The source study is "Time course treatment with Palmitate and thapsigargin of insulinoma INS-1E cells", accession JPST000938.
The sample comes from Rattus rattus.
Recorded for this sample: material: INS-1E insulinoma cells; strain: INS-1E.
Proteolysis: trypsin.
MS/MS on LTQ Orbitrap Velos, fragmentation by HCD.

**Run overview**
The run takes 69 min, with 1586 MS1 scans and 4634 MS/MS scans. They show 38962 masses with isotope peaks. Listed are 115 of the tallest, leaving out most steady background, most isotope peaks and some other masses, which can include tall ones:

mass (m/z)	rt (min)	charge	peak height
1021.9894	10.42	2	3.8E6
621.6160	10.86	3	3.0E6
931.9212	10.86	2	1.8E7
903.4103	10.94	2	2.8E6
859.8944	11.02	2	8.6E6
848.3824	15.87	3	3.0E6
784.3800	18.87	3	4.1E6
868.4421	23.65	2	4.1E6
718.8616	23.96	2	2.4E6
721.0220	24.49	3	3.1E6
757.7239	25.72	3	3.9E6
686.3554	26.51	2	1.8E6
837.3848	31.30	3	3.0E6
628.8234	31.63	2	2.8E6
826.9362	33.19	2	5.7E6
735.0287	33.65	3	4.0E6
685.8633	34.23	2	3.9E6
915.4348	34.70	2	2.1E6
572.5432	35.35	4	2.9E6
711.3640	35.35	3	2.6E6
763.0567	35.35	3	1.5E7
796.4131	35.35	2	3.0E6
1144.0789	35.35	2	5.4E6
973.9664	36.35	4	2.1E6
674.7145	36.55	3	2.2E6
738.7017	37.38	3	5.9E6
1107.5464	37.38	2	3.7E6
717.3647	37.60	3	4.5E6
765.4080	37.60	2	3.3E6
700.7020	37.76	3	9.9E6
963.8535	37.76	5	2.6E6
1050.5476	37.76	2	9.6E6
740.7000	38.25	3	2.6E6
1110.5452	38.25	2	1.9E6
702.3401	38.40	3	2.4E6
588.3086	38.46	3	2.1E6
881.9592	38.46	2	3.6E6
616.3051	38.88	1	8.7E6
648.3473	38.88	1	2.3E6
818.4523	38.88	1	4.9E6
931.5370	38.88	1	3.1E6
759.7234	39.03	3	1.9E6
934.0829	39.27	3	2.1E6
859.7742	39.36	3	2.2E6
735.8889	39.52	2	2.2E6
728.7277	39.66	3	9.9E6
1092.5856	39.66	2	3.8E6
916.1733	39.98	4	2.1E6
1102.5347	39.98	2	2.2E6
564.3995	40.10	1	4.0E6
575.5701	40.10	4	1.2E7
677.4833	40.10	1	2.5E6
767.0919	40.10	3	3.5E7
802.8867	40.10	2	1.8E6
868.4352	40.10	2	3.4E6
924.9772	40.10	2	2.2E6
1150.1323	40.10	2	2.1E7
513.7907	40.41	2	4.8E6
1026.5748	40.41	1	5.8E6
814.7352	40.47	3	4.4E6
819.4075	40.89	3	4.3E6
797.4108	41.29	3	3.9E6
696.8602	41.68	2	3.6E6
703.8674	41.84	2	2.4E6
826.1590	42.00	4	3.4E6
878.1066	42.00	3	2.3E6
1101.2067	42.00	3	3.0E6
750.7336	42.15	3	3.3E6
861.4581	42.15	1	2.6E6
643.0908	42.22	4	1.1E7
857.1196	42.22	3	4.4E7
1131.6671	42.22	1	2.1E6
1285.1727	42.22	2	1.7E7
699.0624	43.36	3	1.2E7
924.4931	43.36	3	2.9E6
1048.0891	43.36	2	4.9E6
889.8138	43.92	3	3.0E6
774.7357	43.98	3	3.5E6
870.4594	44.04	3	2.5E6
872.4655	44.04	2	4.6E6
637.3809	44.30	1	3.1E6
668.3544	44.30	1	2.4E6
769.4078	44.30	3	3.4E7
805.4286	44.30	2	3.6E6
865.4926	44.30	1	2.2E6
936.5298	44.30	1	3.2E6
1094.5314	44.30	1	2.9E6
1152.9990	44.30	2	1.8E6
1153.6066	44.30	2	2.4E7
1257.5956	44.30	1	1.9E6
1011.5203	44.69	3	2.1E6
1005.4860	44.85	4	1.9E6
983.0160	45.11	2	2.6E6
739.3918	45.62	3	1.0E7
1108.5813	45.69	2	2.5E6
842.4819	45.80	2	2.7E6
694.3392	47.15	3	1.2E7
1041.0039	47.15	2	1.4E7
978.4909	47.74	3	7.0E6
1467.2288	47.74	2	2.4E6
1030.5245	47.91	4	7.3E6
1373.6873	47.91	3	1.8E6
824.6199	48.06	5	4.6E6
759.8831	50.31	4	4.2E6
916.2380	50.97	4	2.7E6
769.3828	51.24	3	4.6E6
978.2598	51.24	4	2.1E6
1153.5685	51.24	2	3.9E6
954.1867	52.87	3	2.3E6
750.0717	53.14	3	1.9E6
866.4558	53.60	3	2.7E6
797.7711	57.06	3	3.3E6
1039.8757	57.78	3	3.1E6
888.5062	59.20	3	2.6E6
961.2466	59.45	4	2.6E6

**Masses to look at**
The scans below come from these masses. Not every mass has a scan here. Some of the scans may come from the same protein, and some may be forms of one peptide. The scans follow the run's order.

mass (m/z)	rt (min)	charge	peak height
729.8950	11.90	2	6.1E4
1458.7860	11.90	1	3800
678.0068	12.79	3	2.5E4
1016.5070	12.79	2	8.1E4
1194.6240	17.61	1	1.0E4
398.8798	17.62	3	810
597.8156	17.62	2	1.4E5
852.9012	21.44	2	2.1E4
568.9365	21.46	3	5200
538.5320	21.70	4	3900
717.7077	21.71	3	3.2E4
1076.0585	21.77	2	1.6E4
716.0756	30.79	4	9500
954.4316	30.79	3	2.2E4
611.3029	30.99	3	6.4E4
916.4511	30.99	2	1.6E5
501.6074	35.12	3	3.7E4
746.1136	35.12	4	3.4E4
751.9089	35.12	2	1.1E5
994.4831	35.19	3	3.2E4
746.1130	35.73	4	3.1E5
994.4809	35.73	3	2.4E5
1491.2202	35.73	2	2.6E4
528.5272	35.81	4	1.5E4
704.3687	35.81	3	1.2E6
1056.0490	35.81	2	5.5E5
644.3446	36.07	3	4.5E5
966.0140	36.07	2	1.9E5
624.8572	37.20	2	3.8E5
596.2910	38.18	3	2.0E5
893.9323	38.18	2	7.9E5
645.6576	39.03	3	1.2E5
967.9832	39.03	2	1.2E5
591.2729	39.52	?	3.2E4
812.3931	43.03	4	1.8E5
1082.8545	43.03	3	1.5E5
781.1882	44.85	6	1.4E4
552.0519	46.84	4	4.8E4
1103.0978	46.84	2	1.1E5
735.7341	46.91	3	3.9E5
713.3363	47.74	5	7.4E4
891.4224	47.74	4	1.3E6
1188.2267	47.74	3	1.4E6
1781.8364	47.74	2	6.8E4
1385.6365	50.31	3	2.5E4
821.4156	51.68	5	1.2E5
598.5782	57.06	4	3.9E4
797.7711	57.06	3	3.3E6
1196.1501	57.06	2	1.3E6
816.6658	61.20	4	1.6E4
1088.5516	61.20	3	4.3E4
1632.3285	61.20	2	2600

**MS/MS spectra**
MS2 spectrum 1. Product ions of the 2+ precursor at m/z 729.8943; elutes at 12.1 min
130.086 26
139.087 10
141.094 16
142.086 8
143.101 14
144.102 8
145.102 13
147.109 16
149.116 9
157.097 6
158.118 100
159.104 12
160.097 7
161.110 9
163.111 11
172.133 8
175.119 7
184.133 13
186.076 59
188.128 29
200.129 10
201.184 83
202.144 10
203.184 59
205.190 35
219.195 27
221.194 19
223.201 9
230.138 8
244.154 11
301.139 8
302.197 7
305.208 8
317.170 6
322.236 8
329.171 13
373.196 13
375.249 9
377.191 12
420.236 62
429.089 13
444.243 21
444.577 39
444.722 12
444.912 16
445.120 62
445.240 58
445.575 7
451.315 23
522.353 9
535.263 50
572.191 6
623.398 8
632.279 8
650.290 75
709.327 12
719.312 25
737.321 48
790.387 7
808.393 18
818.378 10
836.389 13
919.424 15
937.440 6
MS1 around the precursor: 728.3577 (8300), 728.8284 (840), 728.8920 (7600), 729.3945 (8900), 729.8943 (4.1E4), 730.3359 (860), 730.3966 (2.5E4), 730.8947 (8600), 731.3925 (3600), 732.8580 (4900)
Explained peaks: 305.208: intact tag, 420.236: b1, 451.315: y1, 522.353: y2, 535.263: b2, 623.398: y3, 632.279: b3-H2O, 650.290: b3, 709.327: a4, 719.312: b4-H2O, 737.321: b4, 808.393: a5, 818.378: b5-H2O, 836.389: b5, 919.424: b6-H2O, 937.440: b6
Leading candidate: (itraq8)-DDDSVTAK(itraq8)
Confidence in the match: probable, 90%
From: ARF GTPase-activating protein GIT2 (Git2, Q66H91, Rattus norvegicus)

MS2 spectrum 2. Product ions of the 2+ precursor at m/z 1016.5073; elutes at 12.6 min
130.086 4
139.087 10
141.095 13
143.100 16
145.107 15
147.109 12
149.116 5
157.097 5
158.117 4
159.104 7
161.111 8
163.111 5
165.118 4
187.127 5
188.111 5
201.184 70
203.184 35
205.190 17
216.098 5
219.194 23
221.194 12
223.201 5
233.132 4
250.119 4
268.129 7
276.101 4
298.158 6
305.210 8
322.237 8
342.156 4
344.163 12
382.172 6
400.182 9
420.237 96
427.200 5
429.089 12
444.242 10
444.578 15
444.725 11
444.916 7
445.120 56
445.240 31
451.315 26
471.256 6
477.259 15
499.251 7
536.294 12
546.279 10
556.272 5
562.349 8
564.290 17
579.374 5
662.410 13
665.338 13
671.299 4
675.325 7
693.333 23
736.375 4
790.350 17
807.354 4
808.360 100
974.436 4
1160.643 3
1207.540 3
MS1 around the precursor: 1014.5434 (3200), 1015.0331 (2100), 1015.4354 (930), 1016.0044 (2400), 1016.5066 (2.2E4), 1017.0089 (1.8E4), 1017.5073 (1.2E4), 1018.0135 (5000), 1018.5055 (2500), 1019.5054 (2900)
Explained peaks: 305.210: intact tag, 400.182: internal PSTN, 420.237: b1, 451.315: y1, 477.259: b2, 499.251: internal PSTNV, 536.294: a3, 546.279: b3-H2O, 562.349: y2-NH3, 564.290: b3, 579.374: y2, 662.410: y3-CH4SO, 665.338: a4, 675.325: b4-H2O, 693.333: b4, 790.350: b5-H2O, 808.360: b5, 974.436: b7-H2O, 1160.643: y8-CH4SO, 1207.540: b9
Leading candidate: (itraq8)-DGSEDPSTNVM(ox)QK(itraq8)
Confidence in the match: confident, 99%
From: Nonsense-mediated mRNA decay factor SMG9 (Smg9, Q5PQS6, Rattus norvegicus)

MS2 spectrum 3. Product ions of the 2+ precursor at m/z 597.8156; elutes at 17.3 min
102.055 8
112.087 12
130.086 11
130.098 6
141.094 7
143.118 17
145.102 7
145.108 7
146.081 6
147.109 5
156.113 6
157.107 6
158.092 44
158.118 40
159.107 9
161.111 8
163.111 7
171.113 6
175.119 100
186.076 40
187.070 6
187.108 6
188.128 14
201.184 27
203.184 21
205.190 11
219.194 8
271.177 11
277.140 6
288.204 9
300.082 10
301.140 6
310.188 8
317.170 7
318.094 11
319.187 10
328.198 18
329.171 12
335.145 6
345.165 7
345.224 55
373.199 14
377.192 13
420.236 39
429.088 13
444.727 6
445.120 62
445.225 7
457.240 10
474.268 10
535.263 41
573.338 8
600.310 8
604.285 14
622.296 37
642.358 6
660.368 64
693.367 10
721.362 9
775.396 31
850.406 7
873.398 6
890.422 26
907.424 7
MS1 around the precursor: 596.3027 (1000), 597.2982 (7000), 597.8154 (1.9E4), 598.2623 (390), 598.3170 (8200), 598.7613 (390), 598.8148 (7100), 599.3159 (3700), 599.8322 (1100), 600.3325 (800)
Explained peaks: 102.055: immonium E, 112.087: immonium R-NH3, 143.118: internal GL-CO, 157.107: y1-H2O, 158.092: y1-NH3, 171.113: internal GL, 175.119: y1, 187.070: internal EG, 187.108: internal SV, 271.177: y2-NH3, 288.204: y2, 328.198: y3-NH3, 345.224: y3, 420.236: b1, 457.240: y4-NH3, 474.268: y4, 535.263: b2, 573.338: y5, 604.285: b3-H2O, 622.296: b3, 642.358: y6-H2O, 660.368: y6, 693.367: a4, 721.362: b4, 775.396: y7, 850.406: b5, 907.424: b6
Leading candidate: (itraq8)-DDSVEGLR
Confidence in the match: confident, 99%
From: Vacuolar protein-sorting-associated protein 36 (Vps36, P0C0A2, Rattus norvegicus)

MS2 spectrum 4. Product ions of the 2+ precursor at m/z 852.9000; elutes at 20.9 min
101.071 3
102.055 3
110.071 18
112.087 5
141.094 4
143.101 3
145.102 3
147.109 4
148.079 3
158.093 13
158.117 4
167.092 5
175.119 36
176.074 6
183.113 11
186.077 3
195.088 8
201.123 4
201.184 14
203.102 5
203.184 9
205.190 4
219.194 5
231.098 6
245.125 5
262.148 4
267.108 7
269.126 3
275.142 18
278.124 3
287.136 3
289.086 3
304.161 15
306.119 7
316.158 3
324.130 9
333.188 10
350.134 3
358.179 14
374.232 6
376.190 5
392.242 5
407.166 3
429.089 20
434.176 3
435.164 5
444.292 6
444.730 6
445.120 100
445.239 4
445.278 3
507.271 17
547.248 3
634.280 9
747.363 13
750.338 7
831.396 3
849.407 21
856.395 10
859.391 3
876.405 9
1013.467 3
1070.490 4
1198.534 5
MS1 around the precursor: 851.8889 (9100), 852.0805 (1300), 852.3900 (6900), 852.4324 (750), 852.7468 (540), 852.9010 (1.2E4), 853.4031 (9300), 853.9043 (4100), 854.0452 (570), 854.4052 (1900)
Explained peaks: 102.055: immonium E, 112.087: immonium R-NH3, 158.093: y1-NH3, 175.119: y1, 245.125: y2-NH3, 262.148: y2, 316.158: y3-NH3, 333.188: y3, 350.134: internal DFS, 392.242: b1, 507.271: b2, 750.338: y8, 831.396: y9-H2O, 849.407: y9, 856.395: b5, 1198.534: y12
Leading candidate: (itraq8)-SDFSDVGGSSEASR
Confidence in the match: confident, 99%
From: Helicase POLQ-like (Helq, A6K5Y2, Rattus norvegicus)

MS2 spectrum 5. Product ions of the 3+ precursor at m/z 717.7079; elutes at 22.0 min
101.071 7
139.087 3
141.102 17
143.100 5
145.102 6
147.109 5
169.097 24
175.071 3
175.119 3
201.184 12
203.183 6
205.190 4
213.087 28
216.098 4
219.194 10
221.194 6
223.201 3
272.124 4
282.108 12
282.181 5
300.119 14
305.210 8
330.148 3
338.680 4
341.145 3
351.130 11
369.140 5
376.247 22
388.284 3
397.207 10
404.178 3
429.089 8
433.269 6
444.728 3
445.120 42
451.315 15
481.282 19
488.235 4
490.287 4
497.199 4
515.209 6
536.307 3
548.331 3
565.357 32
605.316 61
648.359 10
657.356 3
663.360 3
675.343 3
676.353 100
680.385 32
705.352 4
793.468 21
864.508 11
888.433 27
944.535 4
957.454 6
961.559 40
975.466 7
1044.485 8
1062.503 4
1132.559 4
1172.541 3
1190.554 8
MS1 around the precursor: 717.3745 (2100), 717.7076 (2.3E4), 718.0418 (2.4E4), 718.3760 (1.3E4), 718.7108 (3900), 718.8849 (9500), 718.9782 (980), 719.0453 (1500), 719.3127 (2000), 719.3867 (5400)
Explained peaks: 101.071: immonium Q, 141.102: internal AP-CO, 169.097: internal AP, 175.071: internal SS, 213.087: internal PD, 216.098: internal SQ, 282.108: internal PDS-H2O, 282.181: internal PAL, 300.119: internal PDS, 305.210: intact tag, 341.145: internal GDAP, 376.247: b1, 397.207: internal PALD, 433.269: b2, 451.315: y1, 481.282: y6(2+), 490.287: b3, 515.209: internal PDSSQ, 536.307: y7-H2O(2+), 548.331: y2-NH3, 565.357: y2, 605.316: b4, 648.359: a5, 663.360: y3-NH3, 676.353: b5, 680.385: y3, 793.468: y4, 864.508: y5, 888.433: b7, 944.535: y6-NH3, 957.454: b8-H2O, 961.559: y6, 975.466: b8, 1044.485: b9-H2O, 1062.503: b9, 1172.541: b10-H2O, 1190.554: b10
Leading candidate: (itraq8)-AGGDAPDSSQPALDNK(itraq8)
Confidence in the match: confident, 99%
From: CLIP-associating protein 2 (Clasp2, Q99JD4, Rattus norvegicus)

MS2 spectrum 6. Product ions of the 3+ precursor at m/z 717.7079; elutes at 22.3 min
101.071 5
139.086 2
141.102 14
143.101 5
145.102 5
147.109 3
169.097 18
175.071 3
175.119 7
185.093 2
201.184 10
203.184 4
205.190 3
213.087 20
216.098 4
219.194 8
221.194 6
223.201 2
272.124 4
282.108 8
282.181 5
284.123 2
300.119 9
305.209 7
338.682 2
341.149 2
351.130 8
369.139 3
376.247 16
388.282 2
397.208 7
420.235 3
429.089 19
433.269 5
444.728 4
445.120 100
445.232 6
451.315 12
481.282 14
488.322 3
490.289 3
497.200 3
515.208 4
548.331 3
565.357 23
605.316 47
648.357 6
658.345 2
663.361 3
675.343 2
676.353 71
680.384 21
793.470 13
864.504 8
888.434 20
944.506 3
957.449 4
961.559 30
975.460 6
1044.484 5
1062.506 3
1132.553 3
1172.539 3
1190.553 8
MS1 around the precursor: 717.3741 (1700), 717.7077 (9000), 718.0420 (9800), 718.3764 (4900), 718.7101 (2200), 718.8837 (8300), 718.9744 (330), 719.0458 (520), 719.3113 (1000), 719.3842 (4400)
Same precursor as scan 5 and at about the same time. The peaks in common include that scan's b10, y1, y2, y3, y4, y5, y6 and y6(2+).
Explained peaks: 101.071: immonium Q, 141.102: internal AP-CO, 169.097: internal AP, 175.071: internal SS, 185.093: internal PD-CO, 213.087: internal PD, 216.098: internal SQ, 282.108: internal PDS-H2O, 282.181: internal PAL, 284.123: internal DAP, 300.119: internal PDS, 305.209: intact tag, 341.149: internal GDAP, 376.247: b1, 397.208: internal PALD, 433.269: b2, 451.315: y1, 481.282: y6(2+), 490.289: b3, 515.208: internal PDSSQ, 548.331: y2-NH3, 565.357: y2, 605.316: b4, 648.357: a5, 658.345: b5-H2O, 663.361: y3-NH3, 676.353: b5, 680.384: y3, 793.470: y4, 864.504: y5, 888.434: b7, 957.449: b8-H2O, 961.559: y6, 975.460: b8, 1044.484: b9-H2O, 1172.539: b10-H2O, 1190.553: b10
Leading candidate: (itraq8)-AGGDAPDSSQPALDNK(itraq8)
Confidence in the match: confident, 99%
From: CLIP-associating protein 2 (Clasp2, Q99JD4, Rattus norvegicus)

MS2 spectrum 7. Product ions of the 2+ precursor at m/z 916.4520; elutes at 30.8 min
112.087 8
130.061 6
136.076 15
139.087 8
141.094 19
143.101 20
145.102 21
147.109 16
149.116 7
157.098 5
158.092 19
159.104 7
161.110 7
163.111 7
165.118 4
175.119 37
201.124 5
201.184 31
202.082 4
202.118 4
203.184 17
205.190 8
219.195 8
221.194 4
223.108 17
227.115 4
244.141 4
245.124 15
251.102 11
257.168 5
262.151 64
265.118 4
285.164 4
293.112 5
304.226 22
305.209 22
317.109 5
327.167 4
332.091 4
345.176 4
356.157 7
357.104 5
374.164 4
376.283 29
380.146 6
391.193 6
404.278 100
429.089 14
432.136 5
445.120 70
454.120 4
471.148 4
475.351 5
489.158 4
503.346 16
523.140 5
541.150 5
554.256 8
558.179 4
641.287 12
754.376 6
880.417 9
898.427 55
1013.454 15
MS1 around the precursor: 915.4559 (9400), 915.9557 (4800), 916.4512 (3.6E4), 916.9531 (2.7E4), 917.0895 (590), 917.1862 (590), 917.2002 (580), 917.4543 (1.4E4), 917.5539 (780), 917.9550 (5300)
Explained peaks: 112.087: immonium R-NH3, 136.076: immonium Y, 158.092: y1-NH3, 175.119: y1, 201.124: internal SI, 202.082: internal SN, 223.108: internal SY-CO, 244.141: y2-H2O, 245.124: y2-NH3, 251.102: internal SY, 262.151: y2, 265.118: internal YE-CO, 293.112: internal YE, 305.209: intact tag, 317.109: internal SND, 345.176: internal GSIS, 374.164: y3-NH3, 376.283: a1, 380.146: internal SYE, 391.193: y3, 404.278: b1, 432.136: internal SNDD, 475.351: a2, 503.346: b2, 554.256: y4, 641.287: y5, 754.376: y6, 880.417: y8-H2O, 898.427: y8, 1013.454: y9
Leading candidate: (itraq8)-VVSNDDGSISYESR
Confidence in the match: confident, 99%
From: Protein strawberry notch homolog 1 (Sbno1, Q5BJL5, Rattus norvegicus)

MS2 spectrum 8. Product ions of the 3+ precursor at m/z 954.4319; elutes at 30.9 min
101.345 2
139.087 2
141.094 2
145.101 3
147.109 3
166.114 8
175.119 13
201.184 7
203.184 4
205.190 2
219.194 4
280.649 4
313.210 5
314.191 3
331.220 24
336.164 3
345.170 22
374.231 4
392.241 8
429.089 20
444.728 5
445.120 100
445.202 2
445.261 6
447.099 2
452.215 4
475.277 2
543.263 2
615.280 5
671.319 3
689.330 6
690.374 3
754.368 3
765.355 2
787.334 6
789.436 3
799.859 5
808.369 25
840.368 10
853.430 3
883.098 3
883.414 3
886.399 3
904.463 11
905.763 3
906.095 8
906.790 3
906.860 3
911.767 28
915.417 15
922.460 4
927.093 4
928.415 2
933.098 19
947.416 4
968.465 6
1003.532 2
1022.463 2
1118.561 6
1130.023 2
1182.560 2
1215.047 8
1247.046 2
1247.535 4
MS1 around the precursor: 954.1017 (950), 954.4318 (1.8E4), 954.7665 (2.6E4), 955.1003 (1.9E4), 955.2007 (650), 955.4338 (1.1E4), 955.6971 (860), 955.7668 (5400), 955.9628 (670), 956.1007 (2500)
Explained peaks: 166.114: y2(2+), 175.119: y1, 280.649: y4(2+), 313.210: y2-H2O, 314.191: y2-NH3, 331.220: y2, 336.164: y5-H2O(2+), 345.170: y5(2+), 392.241: b1, 452.215: y7(2+), 475.277: b2-CH4SO, 543.263: y4-NH3, 671.319: y5-H2O, 689.330: y5, 690.374: b4-CH4SO, 754.368: b4, 787.334: y6-NH3, 789.436: b5-CH4SO, 808.369: y14-CH4SO(2+), 840.368: y14(2+), 853.430: b5, 886.399: y7-NH3, 904.463: b6-CH4SO, 915.417: y16-CH4SO(2+), 933.098: prec-CH4SO(3+), 947.416: y16(2+), 968.465: b6, 1003.532: b7-CH4SO, 1118.561: b8-CH4SO, 1182.560: b8
Leading candidate: (itraq8)-SM(ox)SQVDVDSGIENM(ox)EVDENDRR
Confidence in the match: probable, 90%
From: Ubiquitin conjugation factor E4 (Ube4b, A0A8I6GAW9, Rattus norvegicus)

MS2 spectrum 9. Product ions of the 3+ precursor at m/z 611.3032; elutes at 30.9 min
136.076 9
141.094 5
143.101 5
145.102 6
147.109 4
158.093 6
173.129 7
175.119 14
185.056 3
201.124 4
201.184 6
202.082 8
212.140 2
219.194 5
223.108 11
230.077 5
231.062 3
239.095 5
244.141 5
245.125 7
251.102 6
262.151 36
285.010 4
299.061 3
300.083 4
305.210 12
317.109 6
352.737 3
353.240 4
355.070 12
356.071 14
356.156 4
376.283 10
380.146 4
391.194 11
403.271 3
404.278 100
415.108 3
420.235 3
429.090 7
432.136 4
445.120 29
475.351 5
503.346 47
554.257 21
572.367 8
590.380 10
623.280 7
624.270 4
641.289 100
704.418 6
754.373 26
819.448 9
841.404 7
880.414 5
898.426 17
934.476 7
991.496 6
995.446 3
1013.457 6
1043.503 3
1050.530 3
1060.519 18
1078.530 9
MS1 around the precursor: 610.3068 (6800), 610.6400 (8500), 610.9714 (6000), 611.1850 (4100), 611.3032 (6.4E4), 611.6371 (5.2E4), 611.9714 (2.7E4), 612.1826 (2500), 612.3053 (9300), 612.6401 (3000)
Same neutral mass as scan 7, in a different charge state and at about the same time. The peaks in common include scan 7's y1, y2, y3, y4, y5, y6, y8 and y9.
Explained peaks: 136.076: immonium Y, 158.093: y1-NH3, 173.129: internal SI-CO, 175.119: y1, 201.124: internal SI, 202.082: internal SN, 223.108: internal SY-CO, 230.077: internal ND, 231.062: internal DD, 244.141: y2-H2O, 245.125: y2-NH3, 251.102: internal SY, 262.151: y2, 305.210: intact tag, 317.109: internal SND, 376.283: a1, 380.146: internal SYE, 391.194: y3, 404.278: b1, 432.136: internal SNDD, 475.351: a2, 503.346: b2, 554.257: y4, 572.367: b3-H2O, 590.380: b3, 623.280: y5-H2O, 641.289: y5, 704.418: b4, 754.373: y6, 819.448: b5, 841.404: y7, 880.414: y8-H2O, 898.426: y8, 934.476: b6, 991.496: b7, 995.446: y9-H2O, 1013.457: y9, 1050.530: a8, 1060.519: b8-H2O, 1078.530: b8
Leading candidate: (itraq8)-VVSNDDGSISYESR
Confidence in the match: confident, 99%
From: Protein strawberry notch homolog 1 (Sbno1, Q5BJL5, Rattus norvegicus)

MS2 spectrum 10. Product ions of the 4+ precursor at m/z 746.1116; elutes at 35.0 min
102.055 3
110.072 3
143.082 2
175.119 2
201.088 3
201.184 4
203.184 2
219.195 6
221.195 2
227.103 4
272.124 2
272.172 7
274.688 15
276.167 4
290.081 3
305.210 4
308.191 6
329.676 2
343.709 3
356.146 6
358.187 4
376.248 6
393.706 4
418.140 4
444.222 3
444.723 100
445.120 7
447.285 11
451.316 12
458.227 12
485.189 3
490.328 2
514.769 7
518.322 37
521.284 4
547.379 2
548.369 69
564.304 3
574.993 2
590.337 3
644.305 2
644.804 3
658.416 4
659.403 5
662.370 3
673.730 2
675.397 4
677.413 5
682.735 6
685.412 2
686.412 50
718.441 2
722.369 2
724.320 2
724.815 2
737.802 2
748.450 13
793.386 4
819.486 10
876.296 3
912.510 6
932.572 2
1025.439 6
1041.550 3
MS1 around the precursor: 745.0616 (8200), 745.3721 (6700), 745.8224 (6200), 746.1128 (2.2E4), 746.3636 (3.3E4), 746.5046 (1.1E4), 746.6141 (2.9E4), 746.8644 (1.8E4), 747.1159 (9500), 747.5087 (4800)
Explained peaks: 102.055: immonium E, 143.082: internal AA, 201.088: internal AE, 227.103: internal PE, 272.124: internal AAE, 274.688: y2(2+), 290.081: internal EC(cam), 305.210: intact tag, 356.146: internal PEE, 376.248: b1, 418.140: internal C(cam)EQ, 447.285: b2, 451.316: y1, 485.189: internal PEEE, 490.328: a3, 518.322: b3, 548.369: y2, 658.416: a5, 659.403: y3-H2O, 677.413: y3, 686.412: b5, 748.450: y4, 819.486: y5, 912.510: b7, 932.572: y6, 1041.550: b8
Leading candidate: (itraq8)-AAAPAPEEEM(ox)DEC(cam)EQALAAEPK(itraq8)
Confidence in the match: confident, 99%
From: Elongation factor 1-gamma (Eef1g, Q68FR6, Rattus norvegicus)

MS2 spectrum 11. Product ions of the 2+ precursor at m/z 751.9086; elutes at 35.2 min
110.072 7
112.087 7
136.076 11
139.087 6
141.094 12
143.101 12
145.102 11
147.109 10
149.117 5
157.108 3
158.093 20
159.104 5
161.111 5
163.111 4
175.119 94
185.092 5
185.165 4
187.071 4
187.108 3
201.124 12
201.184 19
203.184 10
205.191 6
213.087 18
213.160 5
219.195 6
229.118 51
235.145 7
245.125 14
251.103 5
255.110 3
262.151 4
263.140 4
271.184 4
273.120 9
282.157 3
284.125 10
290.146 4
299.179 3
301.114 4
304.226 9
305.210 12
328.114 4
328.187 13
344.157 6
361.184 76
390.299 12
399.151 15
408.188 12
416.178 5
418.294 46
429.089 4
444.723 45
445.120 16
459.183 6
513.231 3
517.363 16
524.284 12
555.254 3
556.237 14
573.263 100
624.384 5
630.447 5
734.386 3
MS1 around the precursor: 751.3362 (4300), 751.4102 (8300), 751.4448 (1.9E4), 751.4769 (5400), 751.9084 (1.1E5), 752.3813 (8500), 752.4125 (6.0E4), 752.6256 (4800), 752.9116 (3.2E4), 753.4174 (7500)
Explained peaks: 112.087: immonium R-NH3, 157.108: y1-H2O, 158.093: y1-NH3, 175.119: y1, 185.092: internal DP-CO, 185.165: internal VL-CO, 187.071: internal DA, 213.087: internal DP, 213.160: internal VL, 273.120: y2-NH3, 284.125: internal PDA, 290.146: y2, 301.114: internal AND, 305.210: intact tag, 328.114: internal DPD, 344.157: y3-NH3, 361.184: y3, 390.299: a1, 399.151: internal DPDA, 418.294: b1, 459.183: y4-NH3, 517.363: b2, 555.254: y5-H2O, 556.237: y5-NH3, 573.263: y5, 630.447: b3
Leading candidate: (itraq8)-IVLANDPDADR
Confidence in the match: confident, 99%
From: Phosphoglucomutase 2 (Pgm2, F7FLB2, Rattus norvegicus)

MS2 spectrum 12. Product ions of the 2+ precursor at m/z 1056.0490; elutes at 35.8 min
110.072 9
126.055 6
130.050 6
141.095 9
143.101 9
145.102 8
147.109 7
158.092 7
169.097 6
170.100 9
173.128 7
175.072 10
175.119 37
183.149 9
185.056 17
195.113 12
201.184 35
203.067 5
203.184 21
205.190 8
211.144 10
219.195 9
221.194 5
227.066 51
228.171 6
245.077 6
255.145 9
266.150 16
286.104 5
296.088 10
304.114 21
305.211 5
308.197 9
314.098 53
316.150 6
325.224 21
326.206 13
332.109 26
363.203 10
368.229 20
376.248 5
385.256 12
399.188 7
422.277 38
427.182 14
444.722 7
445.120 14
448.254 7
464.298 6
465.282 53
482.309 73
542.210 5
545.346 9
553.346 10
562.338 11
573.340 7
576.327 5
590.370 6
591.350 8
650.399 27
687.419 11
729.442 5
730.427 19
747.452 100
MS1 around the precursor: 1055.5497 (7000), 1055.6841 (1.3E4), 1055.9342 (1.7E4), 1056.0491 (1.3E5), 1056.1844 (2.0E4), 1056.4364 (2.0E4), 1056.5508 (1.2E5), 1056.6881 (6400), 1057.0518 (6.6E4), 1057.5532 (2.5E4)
Explained peaks: 130.050: b1, 158.092: y1-NH3, 169.097: internal PA, 175.072: internal DS-CO, 175.119: y1, 183.149: internal PL-CO, 185.056: internal DS-H2O, 195.113: internal PP, 203.067: internal DS, 211.144: internal PL, 227.066: b2-H2O, 245.077: b2, 266.150: internal PPA, 304.114: a3, 305.211: intact tag, 308.197: internal PPL, 314.098: b3-H2O, 316.150: internal DSL, 332.109: b3, 363.203: internal PPAP, 368.229: y3-NH3, 385.256: y3, 427.182: b4-H2O, 464.298: y4-H2O, 465.282: y4-NH3, 482.309: y4, 542.210: b5-H2O, 553.346: y5, 573.340: internal PPAPPL, 650.399: y6, 730.427: y7-NH3, 747.452: y7
Leading candidate: (ac)-SDSLDNEEK(itraq8)PPAPPLR
Confidence in the match: confident, 99%
From: Serine/threonine-protein kinase PAK 3 (Pak3, Q62829, Rattus norvegicus)

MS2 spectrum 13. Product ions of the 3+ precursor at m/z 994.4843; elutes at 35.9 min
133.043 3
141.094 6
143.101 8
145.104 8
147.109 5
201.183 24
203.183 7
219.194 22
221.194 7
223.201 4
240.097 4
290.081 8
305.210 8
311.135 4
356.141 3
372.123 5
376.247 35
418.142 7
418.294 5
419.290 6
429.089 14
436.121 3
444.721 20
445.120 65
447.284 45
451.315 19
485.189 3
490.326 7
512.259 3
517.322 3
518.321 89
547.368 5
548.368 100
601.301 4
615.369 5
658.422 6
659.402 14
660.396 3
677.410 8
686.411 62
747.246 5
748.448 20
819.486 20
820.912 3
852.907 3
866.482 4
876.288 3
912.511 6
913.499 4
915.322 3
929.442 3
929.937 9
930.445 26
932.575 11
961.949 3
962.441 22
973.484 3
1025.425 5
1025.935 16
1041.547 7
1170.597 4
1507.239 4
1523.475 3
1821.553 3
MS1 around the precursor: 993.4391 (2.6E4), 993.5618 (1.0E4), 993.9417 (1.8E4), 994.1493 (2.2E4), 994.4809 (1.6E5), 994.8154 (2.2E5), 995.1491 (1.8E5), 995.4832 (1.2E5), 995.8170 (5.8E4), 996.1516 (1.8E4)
The same neutral mass as scan 10, at another charge. The peaks in common include scan 10's b7, b8, y1, y2, y3, y4, y5 and y6.
Explained peaks: 133.043: immonium C(cam), 290.081: internal EC(cam), 305.210: intact tag, 356.141: internal PEE, 376.247: b1, 418.142: internal C(cam)EQ, 419.290: a2, 447.284: b2, 451.315: y1, 485.189: internal PEEE, 490.326: a3, 518.321: b3, 548.368: y2, 615.369: b4, 658.422: a5, 659.402: y3-H2O, 660.396: y3-H2O iso1, 677.410: y3, 686.411: b5, 747.246: internal PEEEM(ox)D, 748.448: y4, 819.486: y5, 912.511: b7, 932.575: y6, 961.949: y14-H2O(2+), 962.441: y14-NH3(2+), 1041.547: b8, 1170.597: b9
Leading candidate: (itraq8)-AAAPAPEEEM(ox)DEC(cam)EQALAAEPK(itraq8)
Confidence in the match: confident, 99%
From: Elongation factor 1-gamma (Eef1g, Q68FR6, Rattus norvegicus)

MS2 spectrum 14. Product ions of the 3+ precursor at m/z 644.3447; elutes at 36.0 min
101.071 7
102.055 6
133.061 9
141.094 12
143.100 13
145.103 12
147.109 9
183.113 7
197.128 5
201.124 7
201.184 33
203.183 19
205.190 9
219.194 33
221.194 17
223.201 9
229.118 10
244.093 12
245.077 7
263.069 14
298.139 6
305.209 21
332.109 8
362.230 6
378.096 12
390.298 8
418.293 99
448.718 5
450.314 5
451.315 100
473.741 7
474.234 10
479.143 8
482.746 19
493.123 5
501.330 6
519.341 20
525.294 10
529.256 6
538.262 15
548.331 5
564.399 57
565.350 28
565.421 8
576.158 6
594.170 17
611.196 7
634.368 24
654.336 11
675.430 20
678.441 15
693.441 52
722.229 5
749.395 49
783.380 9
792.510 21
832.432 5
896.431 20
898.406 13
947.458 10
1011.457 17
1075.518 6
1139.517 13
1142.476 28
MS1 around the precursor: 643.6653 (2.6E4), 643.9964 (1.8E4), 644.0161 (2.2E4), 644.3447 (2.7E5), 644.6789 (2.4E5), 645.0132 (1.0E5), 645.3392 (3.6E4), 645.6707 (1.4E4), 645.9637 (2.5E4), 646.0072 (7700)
Explained peaks: 101.071: immonium Q, 102.055: immonium E, 201.124: internal VE-CO, 229.118: internal VE, 244.093: internal DQ, 263.069: internal DM(ox), 305.209: intact tag, 332.109: internal TDD, 378.096: internal DDM(ox), 390.298: a1, 418.293: b1, 451.315: y1, 479.143: internal TDDM(ox), 493.123: internal DDM(ox)D, 501.330: b2-H2O, 519.341: b2, 564.399: y2, 634.368: b3, 675.430: y3-H2O, 693.441: y3, 749.395: b4, 792.510: y4, 832.432: b5-CH4SO, 896.431: b5, 947.458: b6-CH4SO, 1011.457: b6, 1075.518: b7-CH4SO, 1139.517: b7
Leading candidate: (itraq8)-ITDDM(ox)DQVELK(itraq8)
Confidence in the match: confident, 99%
From: DnaJ (Hsp40) homolog, subfamily A, member 4 (Dnaja4, Q4QR73, Rattus norvegicus)

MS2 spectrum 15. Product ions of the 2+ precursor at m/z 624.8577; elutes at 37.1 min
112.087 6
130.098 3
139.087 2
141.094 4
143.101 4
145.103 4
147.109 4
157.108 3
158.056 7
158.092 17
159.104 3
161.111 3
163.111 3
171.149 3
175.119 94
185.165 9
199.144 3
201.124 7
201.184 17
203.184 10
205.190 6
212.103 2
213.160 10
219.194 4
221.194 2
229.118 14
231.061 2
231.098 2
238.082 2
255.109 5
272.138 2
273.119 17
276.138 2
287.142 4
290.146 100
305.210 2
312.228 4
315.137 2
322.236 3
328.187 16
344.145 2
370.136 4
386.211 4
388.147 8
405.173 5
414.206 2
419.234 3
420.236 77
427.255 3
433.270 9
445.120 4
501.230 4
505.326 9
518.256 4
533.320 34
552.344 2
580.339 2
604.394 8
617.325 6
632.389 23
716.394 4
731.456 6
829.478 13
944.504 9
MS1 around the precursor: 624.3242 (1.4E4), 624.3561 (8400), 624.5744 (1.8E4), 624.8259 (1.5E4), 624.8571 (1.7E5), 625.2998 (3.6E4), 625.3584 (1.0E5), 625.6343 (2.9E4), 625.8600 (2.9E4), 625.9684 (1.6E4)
Explained peaks: 112.087: immonium R-NH3, 157.108: y1-H2O, 158.092: y1-NH3, 171.149: internal VV-CO, 175.119: y1, 185.165: internal LV-CO, 199.144: internal VV, 201.124: internal ID-CO, 213.160: internal LV, 229.118: internal ID, 231.061: internal DD, 272.138: y2-H2O, 273.119: y2-NH3, 290.146: y2, 305.210: intact tag, 312.228: internal LVV, 328.187: internal VID, 344.145: internal IDD, 388.147: y3-NH3, 405.173: y3, 420.236: b1, 427.255: internal VVID, 501.230: y4-NH3, 505.326: a2, 518.256: y4, 533.320: b2, 604.394: a3, 617.325: y5, 632.389: b3, 716.394: y6, 731.456: b4, 829.478: y7
Leading candidate: (itraq8)-DLVVIDDR
Confidence in the match: confident, 99%
From: FIG4 phosphoinositide 5-phosphatase (Fig4, A6KTC8, Rattus norvegicus)

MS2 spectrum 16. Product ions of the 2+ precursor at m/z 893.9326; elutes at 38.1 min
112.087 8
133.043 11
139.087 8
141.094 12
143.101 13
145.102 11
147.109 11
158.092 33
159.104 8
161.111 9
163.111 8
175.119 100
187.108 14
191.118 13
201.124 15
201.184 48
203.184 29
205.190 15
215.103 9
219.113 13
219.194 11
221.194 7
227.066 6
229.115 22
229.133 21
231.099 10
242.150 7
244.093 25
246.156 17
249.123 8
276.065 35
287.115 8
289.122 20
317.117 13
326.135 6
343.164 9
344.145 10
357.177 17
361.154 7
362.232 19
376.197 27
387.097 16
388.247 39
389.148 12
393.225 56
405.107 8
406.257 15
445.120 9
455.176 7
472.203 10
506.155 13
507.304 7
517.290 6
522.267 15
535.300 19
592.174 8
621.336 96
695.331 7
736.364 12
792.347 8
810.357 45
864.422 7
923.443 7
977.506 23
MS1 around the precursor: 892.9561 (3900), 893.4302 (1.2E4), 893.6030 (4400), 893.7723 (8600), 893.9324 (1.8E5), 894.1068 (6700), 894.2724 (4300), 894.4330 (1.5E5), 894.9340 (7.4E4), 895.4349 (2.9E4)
Explained peaks: 112.087: immonium R-NH3, 133.043: immonium C(cam), 158.092: y1-NH3, 175.119: y1, 187.108: internal DV-CO, 191.118: internal FA-CO, 201.124: internal DI-CO, 215.103: internal DV, 219.113: internal FA, 229.115: internal DI, 229.133: y2-NH3, 242.150: internal IQ, 244.093: internal QD, 246.156: y2, 276.065: internal C(cam)D, 326.135: internal DVE-H2O, 343.164: internal QDV, 344.145: internal DVE, 357.177: internal DIQ, 376.197: y3-NH3, 387.097: internal EC(cam)D-H2O, 389.148: internal C(cam)DI, 393.225: y3, 405.107: internal EC(cam)D, 406.257: b1, 472.203: internal DIQD, 507.304: a2, 517.290: b2-H2O, 522.267: y4, 535.300: b2, 621.336: y5, 695.331: b3, 736.364: y6, 792.347: b4-H2O, 810.357: b4, 864.422: y7, 923.443: b5, 977.506: y8
Leading candidate: (itraq8)-TEC(cam)DIQDVEFAR
Confidence in the match: confident, 99%
From: Coronin-7 (Coro7, O35828, Rattus norvegicus)

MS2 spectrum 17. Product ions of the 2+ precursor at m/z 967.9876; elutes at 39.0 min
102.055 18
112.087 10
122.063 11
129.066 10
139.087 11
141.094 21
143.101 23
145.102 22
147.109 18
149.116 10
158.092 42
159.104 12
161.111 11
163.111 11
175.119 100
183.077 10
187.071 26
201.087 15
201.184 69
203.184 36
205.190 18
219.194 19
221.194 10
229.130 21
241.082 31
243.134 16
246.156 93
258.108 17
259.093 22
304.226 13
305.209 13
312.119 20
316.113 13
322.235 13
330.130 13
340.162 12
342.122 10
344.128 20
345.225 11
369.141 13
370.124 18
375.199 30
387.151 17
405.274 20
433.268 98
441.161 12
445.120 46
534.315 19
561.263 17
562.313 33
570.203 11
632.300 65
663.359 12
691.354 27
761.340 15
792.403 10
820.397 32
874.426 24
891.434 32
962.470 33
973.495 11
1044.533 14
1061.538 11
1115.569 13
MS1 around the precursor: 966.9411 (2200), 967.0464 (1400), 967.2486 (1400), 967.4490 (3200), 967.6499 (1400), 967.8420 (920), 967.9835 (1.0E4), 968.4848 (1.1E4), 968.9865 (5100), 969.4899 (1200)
Explained peaks: 102.055: immonium E, 112.087: immonium R-NH3, 129.066: internal AG, 158.092: y1-NH3, 175.119: y1, 183.077: internal EA-H2O, 187.071: internal GE, 201.087: internal EA, 229.130: y2-NH3, 241.082: internal EE-H2O, 243.134: internal LE, 246.156: y2, 258.108: internal EAG, 259.093: internal EE, 305.209: intact tag, 312.119: internal EEA-H2O, 316.113: internal GEE, 330.130: internal EEA, 375.199: y3, 387.151: internal EAGE, 405.274: a1, 433.268: b1, 534.315: a2, 561.263: y5, 562.313: b2, 632.300: y6, 663.359: a3, 691.354: b3, 761.340: y7, 792.403: a4, 820.397: b4, 874.426: y8, 891.434: b5, 962.470: b6, 973.495: y9, 1044.533: y10, 1061.538: b7, 1115.569: y11
Leading candidate: (itraq8)-QEEEAAVLEAGEEAR
Confidence in the match: confident, 99%
From: Myosin heavy chain 14 (Myh14, A0A8I6A9A3, Rattus norvegicus)

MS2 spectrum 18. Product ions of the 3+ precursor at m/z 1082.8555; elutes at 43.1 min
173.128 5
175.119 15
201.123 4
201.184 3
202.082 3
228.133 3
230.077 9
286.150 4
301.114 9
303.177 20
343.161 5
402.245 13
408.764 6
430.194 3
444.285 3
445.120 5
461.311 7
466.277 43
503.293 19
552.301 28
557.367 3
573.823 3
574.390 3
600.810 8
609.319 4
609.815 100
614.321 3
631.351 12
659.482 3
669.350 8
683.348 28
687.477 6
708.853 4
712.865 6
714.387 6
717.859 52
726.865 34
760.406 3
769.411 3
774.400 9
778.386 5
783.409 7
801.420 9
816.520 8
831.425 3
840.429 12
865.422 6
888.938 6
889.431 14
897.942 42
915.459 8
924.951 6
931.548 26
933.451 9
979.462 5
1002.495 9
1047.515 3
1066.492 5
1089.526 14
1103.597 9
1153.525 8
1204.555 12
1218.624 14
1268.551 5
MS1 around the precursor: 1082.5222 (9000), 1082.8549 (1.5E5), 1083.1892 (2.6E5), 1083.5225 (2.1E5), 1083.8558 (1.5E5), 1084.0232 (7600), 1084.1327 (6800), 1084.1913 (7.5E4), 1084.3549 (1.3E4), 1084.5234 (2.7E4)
Explained peaks: 173.128: internal SL-CO, 175.119: y1, 201.123: internal SL, 202.082: internal SN, 228.133: internal LN, 230.077: internal ND, 286.150: y2-NH3, 301.114: internal NDA, 303.177: y2, 343.161: internal LND, 402.245: y3, 408.764: b4(2+), 430.194: internal SLND, 461.311: b1, 466.277: b5(2+), 503.293: y4, 552.301: b7(2+), 557.367: b2-NH3, 574.390: b2, 600.810: b8-H2O(2+), 609.815: b8(2+), 614.321: y5-NH3, 631.351: y5, 659.482: a3, 683.348: b9(2+), 687.477: b3, 714.387: y6-CH4SO, 717.859: b10-H2O(2+), 726.865: b10(2+), 774.400: b11-H2O(2+), 778.386: y6, 783.409: b11(2+), 801.420: y7-CH4SO, 816.520: b4, 831.425: b12-H2O(2+), 840.429: b12(2+), 865.422: y7, 888.938: b13-H2O(2+), 889.431: b13-NH3(2+), 897.942: b13(2+), 915.459: y8-CH4SO, 924.951: b14-NH3(2+), 931.548: b5, 979.462: y8, 1002.495: y9-CH4SO, 1047.515: b16(2+), 1066.492: y9, 1089.526: y10-CH4SO, 1103.597: b7, 1153.525: y10, 1204.555: y11-CH4SO, 1218.624: b8, 1268.551: y11
Leading candidate: (itraq8)-RLLEDGDDFSLNDALDSSNSM(ox)QTVQR
Confidence in the match: confident, 99%
From: Keratin, type I cytoskeletal 18 (Krt18, Q5BJY9, Rattus norvegicus) (or a close relative)

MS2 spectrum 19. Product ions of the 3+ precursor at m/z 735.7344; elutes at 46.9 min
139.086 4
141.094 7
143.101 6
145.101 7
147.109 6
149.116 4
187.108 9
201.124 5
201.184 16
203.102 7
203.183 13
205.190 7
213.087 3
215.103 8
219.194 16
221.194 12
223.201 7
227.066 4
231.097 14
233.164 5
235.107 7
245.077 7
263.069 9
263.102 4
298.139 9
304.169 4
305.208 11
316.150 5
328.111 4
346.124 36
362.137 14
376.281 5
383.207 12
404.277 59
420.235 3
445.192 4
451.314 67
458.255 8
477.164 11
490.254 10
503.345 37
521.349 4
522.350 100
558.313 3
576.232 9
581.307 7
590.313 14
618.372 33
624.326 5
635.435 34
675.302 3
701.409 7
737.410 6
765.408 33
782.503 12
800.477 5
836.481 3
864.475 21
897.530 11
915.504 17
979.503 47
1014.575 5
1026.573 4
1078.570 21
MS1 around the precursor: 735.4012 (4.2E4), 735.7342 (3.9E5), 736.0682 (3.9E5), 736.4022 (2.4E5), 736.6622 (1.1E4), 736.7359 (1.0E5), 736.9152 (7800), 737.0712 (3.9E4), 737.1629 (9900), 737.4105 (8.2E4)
Explained peaks: 187.108: internal VD-CO, 201.124: internal VT, 203.102: internal TE-CO, 213.087: internal TE-H2O, 215.103: internal VD, 227.066: internal ED-H2O, 231.097: internal TE, 235.107: internal DF-CO, 245.077: internal ED, 263.069: internal DM(ox), 263.102: internal DF, 298.139: internal DVT-H2O, 305.208: intact tag, 316.150: internal DVT, 328.111: internal TED-H2O, 346.124: internal TED, 362.137: internal VDM(ox), 376.281: a1, 404.277: b1, 445.192: internal DVTE, 451.314: y1, 477.164: internal DM(ox)VD, 503.345: b2, 522.350: y2, 618.372: b3, 635.435: y3, 701.409: b4-CH4SO, 737.410: a4, 765.408: b4, 782.503: y4, 800.477: b5-CH4SO, 836.481: a5, 864.475: b5, 897.530: y5, 915.504: b6-CH4SO, 979.503: b6, 1014.575: b7-CH4SO, 1026.573: y6, 1078.570: b7
Leading candidate: (itraq8)-VVDM(ox)VDVTEDFLAK(itraq8)
Confidence in the match: confident, 99%
From: N-terminal Xaa-Pro-Lys N-methyltransferase 1 (Ntmt1, Q5BJX0, Rattus norvegicus)

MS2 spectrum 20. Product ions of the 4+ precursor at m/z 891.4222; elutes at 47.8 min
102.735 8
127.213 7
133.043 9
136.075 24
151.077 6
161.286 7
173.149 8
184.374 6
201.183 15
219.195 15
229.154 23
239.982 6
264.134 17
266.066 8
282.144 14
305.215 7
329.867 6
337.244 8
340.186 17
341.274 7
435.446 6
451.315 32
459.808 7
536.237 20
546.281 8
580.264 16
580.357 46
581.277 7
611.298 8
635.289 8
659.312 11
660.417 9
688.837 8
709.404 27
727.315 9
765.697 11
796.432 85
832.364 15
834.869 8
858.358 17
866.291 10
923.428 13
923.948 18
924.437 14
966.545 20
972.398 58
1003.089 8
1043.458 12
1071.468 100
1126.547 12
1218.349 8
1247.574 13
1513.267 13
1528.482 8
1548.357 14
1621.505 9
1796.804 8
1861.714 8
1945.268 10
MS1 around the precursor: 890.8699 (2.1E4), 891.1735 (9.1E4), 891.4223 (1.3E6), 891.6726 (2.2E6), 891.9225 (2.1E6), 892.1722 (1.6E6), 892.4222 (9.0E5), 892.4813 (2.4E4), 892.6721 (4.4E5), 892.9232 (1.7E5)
Explained peaks: 133.043: immonium C(cam), 136.075: immonium Y, 305.215: intact tag, 340.186: internal PLE, 451.315: y1, 546.281: internal PTTVF, 580.264: b2, 580.357: y2, 581.277: b2 iso1, 635.289: y8-NH3(2+), 709.404: y3, 796.432: y4, 858.358: b4, 923.428: y13(2+), 966.545: y6, 972.398: b5, 1043.458: a6, 1071.468: b6, 1126.547: y7
Leading candidate: (itraq8)-C(cam)DYDNVPTTVFTPLEYGC(cam)C(cam)GLSEEK(itraq8)
Confidence in the match: probable, 90%
From: Thioredoxin reductase 1, cytoplasmic (Txnrd1, O89049, Rattus norvegicus)

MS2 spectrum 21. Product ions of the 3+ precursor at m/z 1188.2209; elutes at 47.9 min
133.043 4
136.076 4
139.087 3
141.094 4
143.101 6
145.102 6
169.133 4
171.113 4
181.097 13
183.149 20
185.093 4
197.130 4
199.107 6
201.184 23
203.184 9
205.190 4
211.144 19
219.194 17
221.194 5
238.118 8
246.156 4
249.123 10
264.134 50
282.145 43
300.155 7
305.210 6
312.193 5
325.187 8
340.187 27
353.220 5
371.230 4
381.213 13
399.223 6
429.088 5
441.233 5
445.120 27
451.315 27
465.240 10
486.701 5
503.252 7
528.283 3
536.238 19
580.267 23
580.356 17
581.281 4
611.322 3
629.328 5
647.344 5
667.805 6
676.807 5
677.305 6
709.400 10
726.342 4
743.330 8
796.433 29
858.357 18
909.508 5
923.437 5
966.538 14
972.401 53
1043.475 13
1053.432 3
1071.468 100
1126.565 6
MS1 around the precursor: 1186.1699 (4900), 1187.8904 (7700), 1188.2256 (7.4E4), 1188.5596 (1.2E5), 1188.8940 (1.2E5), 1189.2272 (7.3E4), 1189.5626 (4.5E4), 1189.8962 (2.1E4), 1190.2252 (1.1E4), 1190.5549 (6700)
The same neutral mass as scan 20, at another charge and at about the same time. Recurring here: that scan's b6, y1, y2, y3, y4, y6, y7 and y13(2+).
Explained peaks: 133.043: immonium C(cam), 136.076: immonium Y, 169.133: internal VP-CO, 171.113: internal GL, 181.097: internal PT-H2O, 183.149: internal PL-CO, 197.130: internal VP, 199.107: internal PT, 211.144: internal PL, 249.123: internal FT, 282.145: internal PTT-H2O, 300.155: internal PTT, 305.210: intact tag, 312.193: internal TPL, 340.187: internal PLE, 399.223: internal VPTT, 441.233: internal TPLE, 451.315: y1, 465.240: b1, 503.252: internal PLEY, 580.267: b2, 580.356: y2, 581.281: b2 iso1, 647.344: internal PTTVFT, 709.400: y3, 743.330: b3, 796.433: y4, 858.357: b4, 909.508: y5, 923.437: y13(2+), 966.538: y6, 972.401: b5, 1043.475: a6, 1071.468: b6, 1126.565: y7
Leading candidate: (itraq8)-C(cam)DYDNVPTTVFTPLEYGC(cam)C(cam)GLSEEK(itraq8)
Confidence in the match: confident, 99%
From: Thioredoxin reductase 1, cytoplasmic (Txnrd1, O89049, Rattus norvegicus)

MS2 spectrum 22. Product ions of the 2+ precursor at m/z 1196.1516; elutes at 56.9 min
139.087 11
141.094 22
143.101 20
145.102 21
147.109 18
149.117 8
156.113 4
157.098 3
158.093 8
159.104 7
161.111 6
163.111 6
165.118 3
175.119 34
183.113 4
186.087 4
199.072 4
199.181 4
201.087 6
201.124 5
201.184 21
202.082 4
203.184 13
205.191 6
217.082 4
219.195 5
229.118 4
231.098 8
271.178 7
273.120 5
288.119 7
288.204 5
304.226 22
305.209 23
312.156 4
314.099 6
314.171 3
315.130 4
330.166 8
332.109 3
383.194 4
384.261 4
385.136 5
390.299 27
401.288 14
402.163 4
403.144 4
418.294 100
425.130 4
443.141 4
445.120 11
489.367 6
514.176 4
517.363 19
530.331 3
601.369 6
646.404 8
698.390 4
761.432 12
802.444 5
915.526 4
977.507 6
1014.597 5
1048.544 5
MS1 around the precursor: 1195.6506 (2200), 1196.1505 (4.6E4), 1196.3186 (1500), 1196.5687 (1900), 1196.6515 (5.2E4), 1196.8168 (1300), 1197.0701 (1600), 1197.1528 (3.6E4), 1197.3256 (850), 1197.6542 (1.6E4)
Explained peaks: 158.093: y1-NH3, 175.119: y1, 183.113: internal VT-H2O, 186.087: internal NA, 199.072: internal SE-H2O, 201.087: internal EA, 201.124: internal VT, 202.082: internal SN, 217.082: internal SE, 229.118: internal VE, 231.098: internal TE, 271.178: y2-NH3, 273.120: internal SNA, 288.119: internal SEA, 288.204: y2, 305.209: intact tag, 312.156: internal VTE-H2O, 314.099: internal EDS-H2O, 314.171: internal AEL, 315.130: internal NAE, 330.166: internal VTE, 332.109: internal EDS, 384.261: y3-NH3, 390.299: a1, 401.288: y3, 402.163: internal SNAE, 403.144: internal DSEA, 418.294: b1, 489.367: a2, 517.363: b2, 530.331: y4, 601.369: y5, 646.404: b3, 698.390: y6-NH3, 761.432: b4, 802.444: y7, 915.526: y8, 977.507: b6, 1014.597: y9, 1048.544: b7
Leading candidate: (itraq8)-IVEDSEAVTEVLSNAELLR
Confidence in the match: confident, 99%
From: 26S proteasome non-ATPase regulatory subunit 5 (Psmd5, G3V8G2, Rattus norvegicus)

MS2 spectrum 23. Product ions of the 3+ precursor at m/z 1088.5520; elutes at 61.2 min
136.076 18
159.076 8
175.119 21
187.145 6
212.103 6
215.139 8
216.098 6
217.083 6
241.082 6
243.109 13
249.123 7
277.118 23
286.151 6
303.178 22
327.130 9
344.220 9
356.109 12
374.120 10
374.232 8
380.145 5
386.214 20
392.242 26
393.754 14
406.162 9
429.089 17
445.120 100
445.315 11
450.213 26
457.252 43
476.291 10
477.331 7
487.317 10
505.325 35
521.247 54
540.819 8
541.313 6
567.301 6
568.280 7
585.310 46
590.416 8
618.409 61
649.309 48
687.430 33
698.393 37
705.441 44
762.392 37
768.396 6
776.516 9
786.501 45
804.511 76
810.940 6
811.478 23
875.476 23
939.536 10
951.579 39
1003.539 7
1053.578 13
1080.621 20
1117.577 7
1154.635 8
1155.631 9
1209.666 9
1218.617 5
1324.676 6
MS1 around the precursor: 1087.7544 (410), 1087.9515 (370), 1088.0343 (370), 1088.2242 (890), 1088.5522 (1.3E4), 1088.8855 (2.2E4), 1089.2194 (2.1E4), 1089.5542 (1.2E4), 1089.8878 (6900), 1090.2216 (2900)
Explained peaks: 136.076: immonium Y, 159.076: internal GT, 175.119: y1, 187.145: internal TL-CO, 215.139: internal TL, 216.098: internal TN, 217.083: internal TD, 243.109: internal NQ, 249.123: internal FE-CO, 277.118: internal FE, 286.151: y2-NH3, 303.178: y2, 356.109: internal EED-H2O, 374.120: internal EED, 380.145: internal TDY, 386.214: y3-CH4SO, 392.242: b1, 406.162: internal FEE, 450.213: y3, 457.252: y4-CH4SO, 477.331: a2, 487.317: b2-H2O, 505.325: b2, 521.247: y4, 585.310: y5-CH4SO, 590.416: a3, 618.409: b3, 649.309: y5, 687.430: b4-H2O, 698.393: y6-CH4SO, 705.441: b4, 762.392: y6, 776.516: a5, 786.501: b5-H2O, 804.511: b5, 811.478: y7-CH4SO, 875.476: y7, 939.536: y8-CH4SO, 951.579: b6, 1003.539: y8, 1053.578: y9-CH4SO, 1080.621: b7, 1117.577: y9, 1154.635: y10-CH4SO, 1155.631: y10-CH4SO iso1, 1209.666: b8, 1218.617: y10, 1324.676: b9
Leading candidate: (itraq8)-SLLSVFEEDAGTLTDYTNQLLQAM(ox)QR
Confidence in the match: confident, 99%
From: DCC-interacting protein 13-beta (Appl2, B4F779, Rattus norvegicus)

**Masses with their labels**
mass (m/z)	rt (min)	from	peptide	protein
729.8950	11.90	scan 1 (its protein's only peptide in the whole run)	(itraq8)-DDDSVTAK(itraq8)	Git2 (rests on one peptide)
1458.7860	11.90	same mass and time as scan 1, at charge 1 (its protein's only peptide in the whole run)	(itraq8)-DDDSVTAK(itraq8)	Git2 (rests on one peptide)
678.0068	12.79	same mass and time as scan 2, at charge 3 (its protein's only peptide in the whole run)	(itraq8)-DGSEDPSTNVM(ox)QK(itraq8)	Smg9 (rests on one peptide)
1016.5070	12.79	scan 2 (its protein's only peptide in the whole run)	(itraq8)-DGSEDPSTNVM(ox)QK(itraq8)	Smg9 (rests on one peptide)
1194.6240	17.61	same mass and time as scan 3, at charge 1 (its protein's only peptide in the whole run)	(itraq8)-DDSVEGLR	Vps36 (rests on one peptide)
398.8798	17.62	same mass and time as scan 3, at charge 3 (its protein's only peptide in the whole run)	(itraq8)-DDSVEGLR	Vps36 (rests on one peptide)
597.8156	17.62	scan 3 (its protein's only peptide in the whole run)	(itraq8)-DDSVEGLR	Vps36 (rests on one peptide)
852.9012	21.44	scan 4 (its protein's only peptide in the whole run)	(itraq8)-SDFSDVGGSSEASR	Helq (rests on one peptide)
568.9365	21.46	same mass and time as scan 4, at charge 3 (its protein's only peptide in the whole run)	(itraq8)-SDFSDVGGSSEASR	Helq (rests on one peptide)
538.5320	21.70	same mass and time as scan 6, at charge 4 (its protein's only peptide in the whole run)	(itraq8)-AGGDAPDSSQPALDNK(itraq8)	Clasp2 (rests on one peptide)
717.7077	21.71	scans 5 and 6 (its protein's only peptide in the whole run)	(itraq8)-AGGDAPDSSQPALDNK(itraq8)	Clasp2 (rests on one peptide)
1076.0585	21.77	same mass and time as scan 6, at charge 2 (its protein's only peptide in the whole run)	(itraq8)-AGGDAPDSSQPALDNK(itraq8)	Clasp2 (rests on one peptide)
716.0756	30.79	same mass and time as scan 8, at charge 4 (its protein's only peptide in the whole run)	(itraq8)-SM(ox)SQVDVDSGIENM(ox)EVDENDRR	Ube4b (rests on one peptide)
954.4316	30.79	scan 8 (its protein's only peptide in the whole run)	(itraq8)-SM(ox)SQVDVDSGIENM(ox)EVDENDRR	Ube4b (rests on one peptide)
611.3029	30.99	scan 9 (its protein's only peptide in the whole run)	(itraq8)-VVSNDDGSISYESR	Sbno1 (rests on one peptide)
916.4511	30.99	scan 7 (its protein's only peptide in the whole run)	(itraq8)-VVSNDDGSISYESR	Sbno1 (rests on one peptide)
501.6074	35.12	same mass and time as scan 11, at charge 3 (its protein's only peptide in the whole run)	(itraq8)-IVLANDPDADR	Pgm2 (rests on one peptide)
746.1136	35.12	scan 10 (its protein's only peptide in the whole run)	(itraq8)-AAAPAPEEEM(ox)DEC(cam)EQALAAEPK(itraq8)	Eef1g (rests on one peptide)
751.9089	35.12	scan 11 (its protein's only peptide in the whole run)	(itraq8)-IVLANDPDADR	Pgm2 (rests on one peptide)
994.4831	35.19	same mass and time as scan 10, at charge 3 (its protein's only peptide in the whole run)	(itraq8)-AAAPAPEEEM(ox)DEC(cam)EQALAAEPK(itraq8)	Eef1g (rests on one peptide)
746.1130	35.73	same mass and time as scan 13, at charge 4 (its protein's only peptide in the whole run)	(itraq8)-AAAPAPEEEM(ox)DEC(cam)EQALAAEPK(itraq8)	Eef1g (rests on one peptide)
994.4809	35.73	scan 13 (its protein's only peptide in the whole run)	(itraq8)-AAAPAPEEEM(ox)DEC(cam)EQALAAEPK(itraq8)	Eef1g (rests on one peptide)
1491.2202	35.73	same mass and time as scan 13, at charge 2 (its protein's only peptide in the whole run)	(itraq8)-AAAPAPEEEM(ox)DEC(cam)EQALAAEPK(itraq8)	Eef1g (rests on one peptide)
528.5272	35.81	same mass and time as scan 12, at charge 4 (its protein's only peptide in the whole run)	(ac)-SDSLDNEEK(itraq8)PPAPPLR	Pak3 (rests on one peptide)
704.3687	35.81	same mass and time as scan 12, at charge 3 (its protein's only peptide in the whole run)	(ac)-SDSLDNEEK(itraq8)PPAPPLR	Pak3 (rests on one peptide)
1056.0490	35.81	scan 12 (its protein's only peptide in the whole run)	(ac)-SDSLDNEEK(itraq8)PPAPPLR	Pak3 (rests on one peptide)
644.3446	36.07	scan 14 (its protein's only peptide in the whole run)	(itraq8)-ITDDM(ox)DQVELK(itraq8)	Dnaja4 (rests on one peptide)
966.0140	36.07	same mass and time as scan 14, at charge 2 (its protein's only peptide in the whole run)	(itraq8)-ITDDM(ox)DQVELK(itraq8)	Dnaja4 (rests on one peptide)
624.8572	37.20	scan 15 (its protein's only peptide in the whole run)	(itraq8)-DLVVIDDR	Fig4 (rests on one peptide)
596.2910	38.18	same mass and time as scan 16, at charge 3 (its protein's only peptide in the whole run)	(itraq8)-TEC(cam)DIQDVEFAR	Coro7 (rests on one peptide)
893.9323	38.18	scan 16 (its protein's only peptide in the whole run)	(itraq8)-TEC(cam)DIQDVEFAR	Coro7 (rests on one peptide)
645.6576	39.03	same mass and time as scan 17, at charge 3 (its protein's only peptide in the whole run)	(itraq8)-QEEEAAVLEAGEEAR	Myh14 (rests on one peptide)
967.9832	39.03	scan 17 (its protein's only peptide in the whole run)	(itraq8)-QEEEAAVLEAGEEAR	Myh14 (rests on one peptide)
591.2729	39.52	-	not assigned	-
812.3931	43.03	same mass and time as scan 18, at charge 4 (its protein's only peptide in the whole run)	(itraq8)-RLLEDGDDFSLNDALDSSNSM(ox)QTVQR	Krt18 (or a close relative) (rests on one peptide)
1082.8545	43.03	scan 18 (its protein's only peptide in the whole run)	(itraq8)-RLLEDGDDFSLNDALDSSNSM(ox)QTVQR	Krt18 (or a close relative) (rests on one peptide)
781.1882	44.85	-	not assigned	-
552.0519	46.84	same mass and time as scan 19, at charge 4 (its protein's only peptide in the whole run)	(itraq8)-VVDM(ox)VDVTEDFLAK(itraq8)	Ntmt1 (rests on one peptide)
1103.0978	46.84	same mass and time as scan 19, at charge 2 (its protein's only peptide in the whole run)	(itraq8)-VVDM(ox)VDVTEDFLAK(itraq8)	Ntmt1 (rests on one peptide)
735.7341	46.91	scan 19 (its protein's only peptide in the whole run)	(itraq8)-VVDM(ox)VDVTEDFLAK(itraq8)	Ntmt1 (rests on one peptide)
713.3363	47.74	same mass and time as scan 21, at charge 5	(itraq8)-C(cam)DYDNVPTTVFTPLEYGC(cam)C(cam)GLSEEK(itraq8)	Txnrd1
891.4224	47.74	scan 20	(itraq8)-C(cam)DYDNVPTTVFTPLEYGC(cam)C(cam)GLSEEK(itraq8)	Txnrd1
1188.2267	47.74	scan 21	(itraq8)-C(cam)DYDNVPTTVFTPLEYGC(cam)C(cam)GLSEEK(itraq8)	Txnrd1
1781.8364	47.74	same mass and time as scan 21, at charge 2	(itraq8)-C(cam)DYDNVPTTVFTPLEYGC(cam)C(cam)GLSEEK(itraq8)	Txnrd1
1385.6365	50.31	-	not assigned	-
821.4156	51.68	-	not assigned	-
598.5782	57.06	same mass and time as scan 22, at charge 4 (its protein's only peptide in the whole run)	(itraq8)-IVEDSEAVTEVLSNAELLR	Psmd5 (rests on one peptide)
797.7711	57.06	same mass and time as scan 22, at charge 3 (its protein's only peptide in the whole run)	(itraq8)-IVEDSEAVTEVLSNAELLR	Psmd5 (rests on one peptide)
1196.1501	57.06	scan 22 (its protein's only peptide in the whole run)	(itraq8)-IVEDSEAVTEVLSNAELLR	Psmd5 (rests on one peptide)
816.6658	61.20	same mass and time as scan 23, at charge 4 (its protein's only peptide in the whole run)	(itraq8)-SLLSVFEEDAGTLTDYTNQLLQAM(ox)QR	Appl2 (rests on one peptide)
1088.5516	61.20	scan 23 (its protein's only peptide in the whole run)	(itraq8)-SLLSVFEEDAGTLTDYTNQLLQAM(ox)QR	Appl2 (rests on one peptide)
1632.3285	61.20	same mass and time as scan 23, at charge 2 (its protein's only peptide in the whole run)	(itraq8)-SLLSVFEEDAGTLTDYTNQLLQAM(ox)QR	Appl2 (rests on one peptide)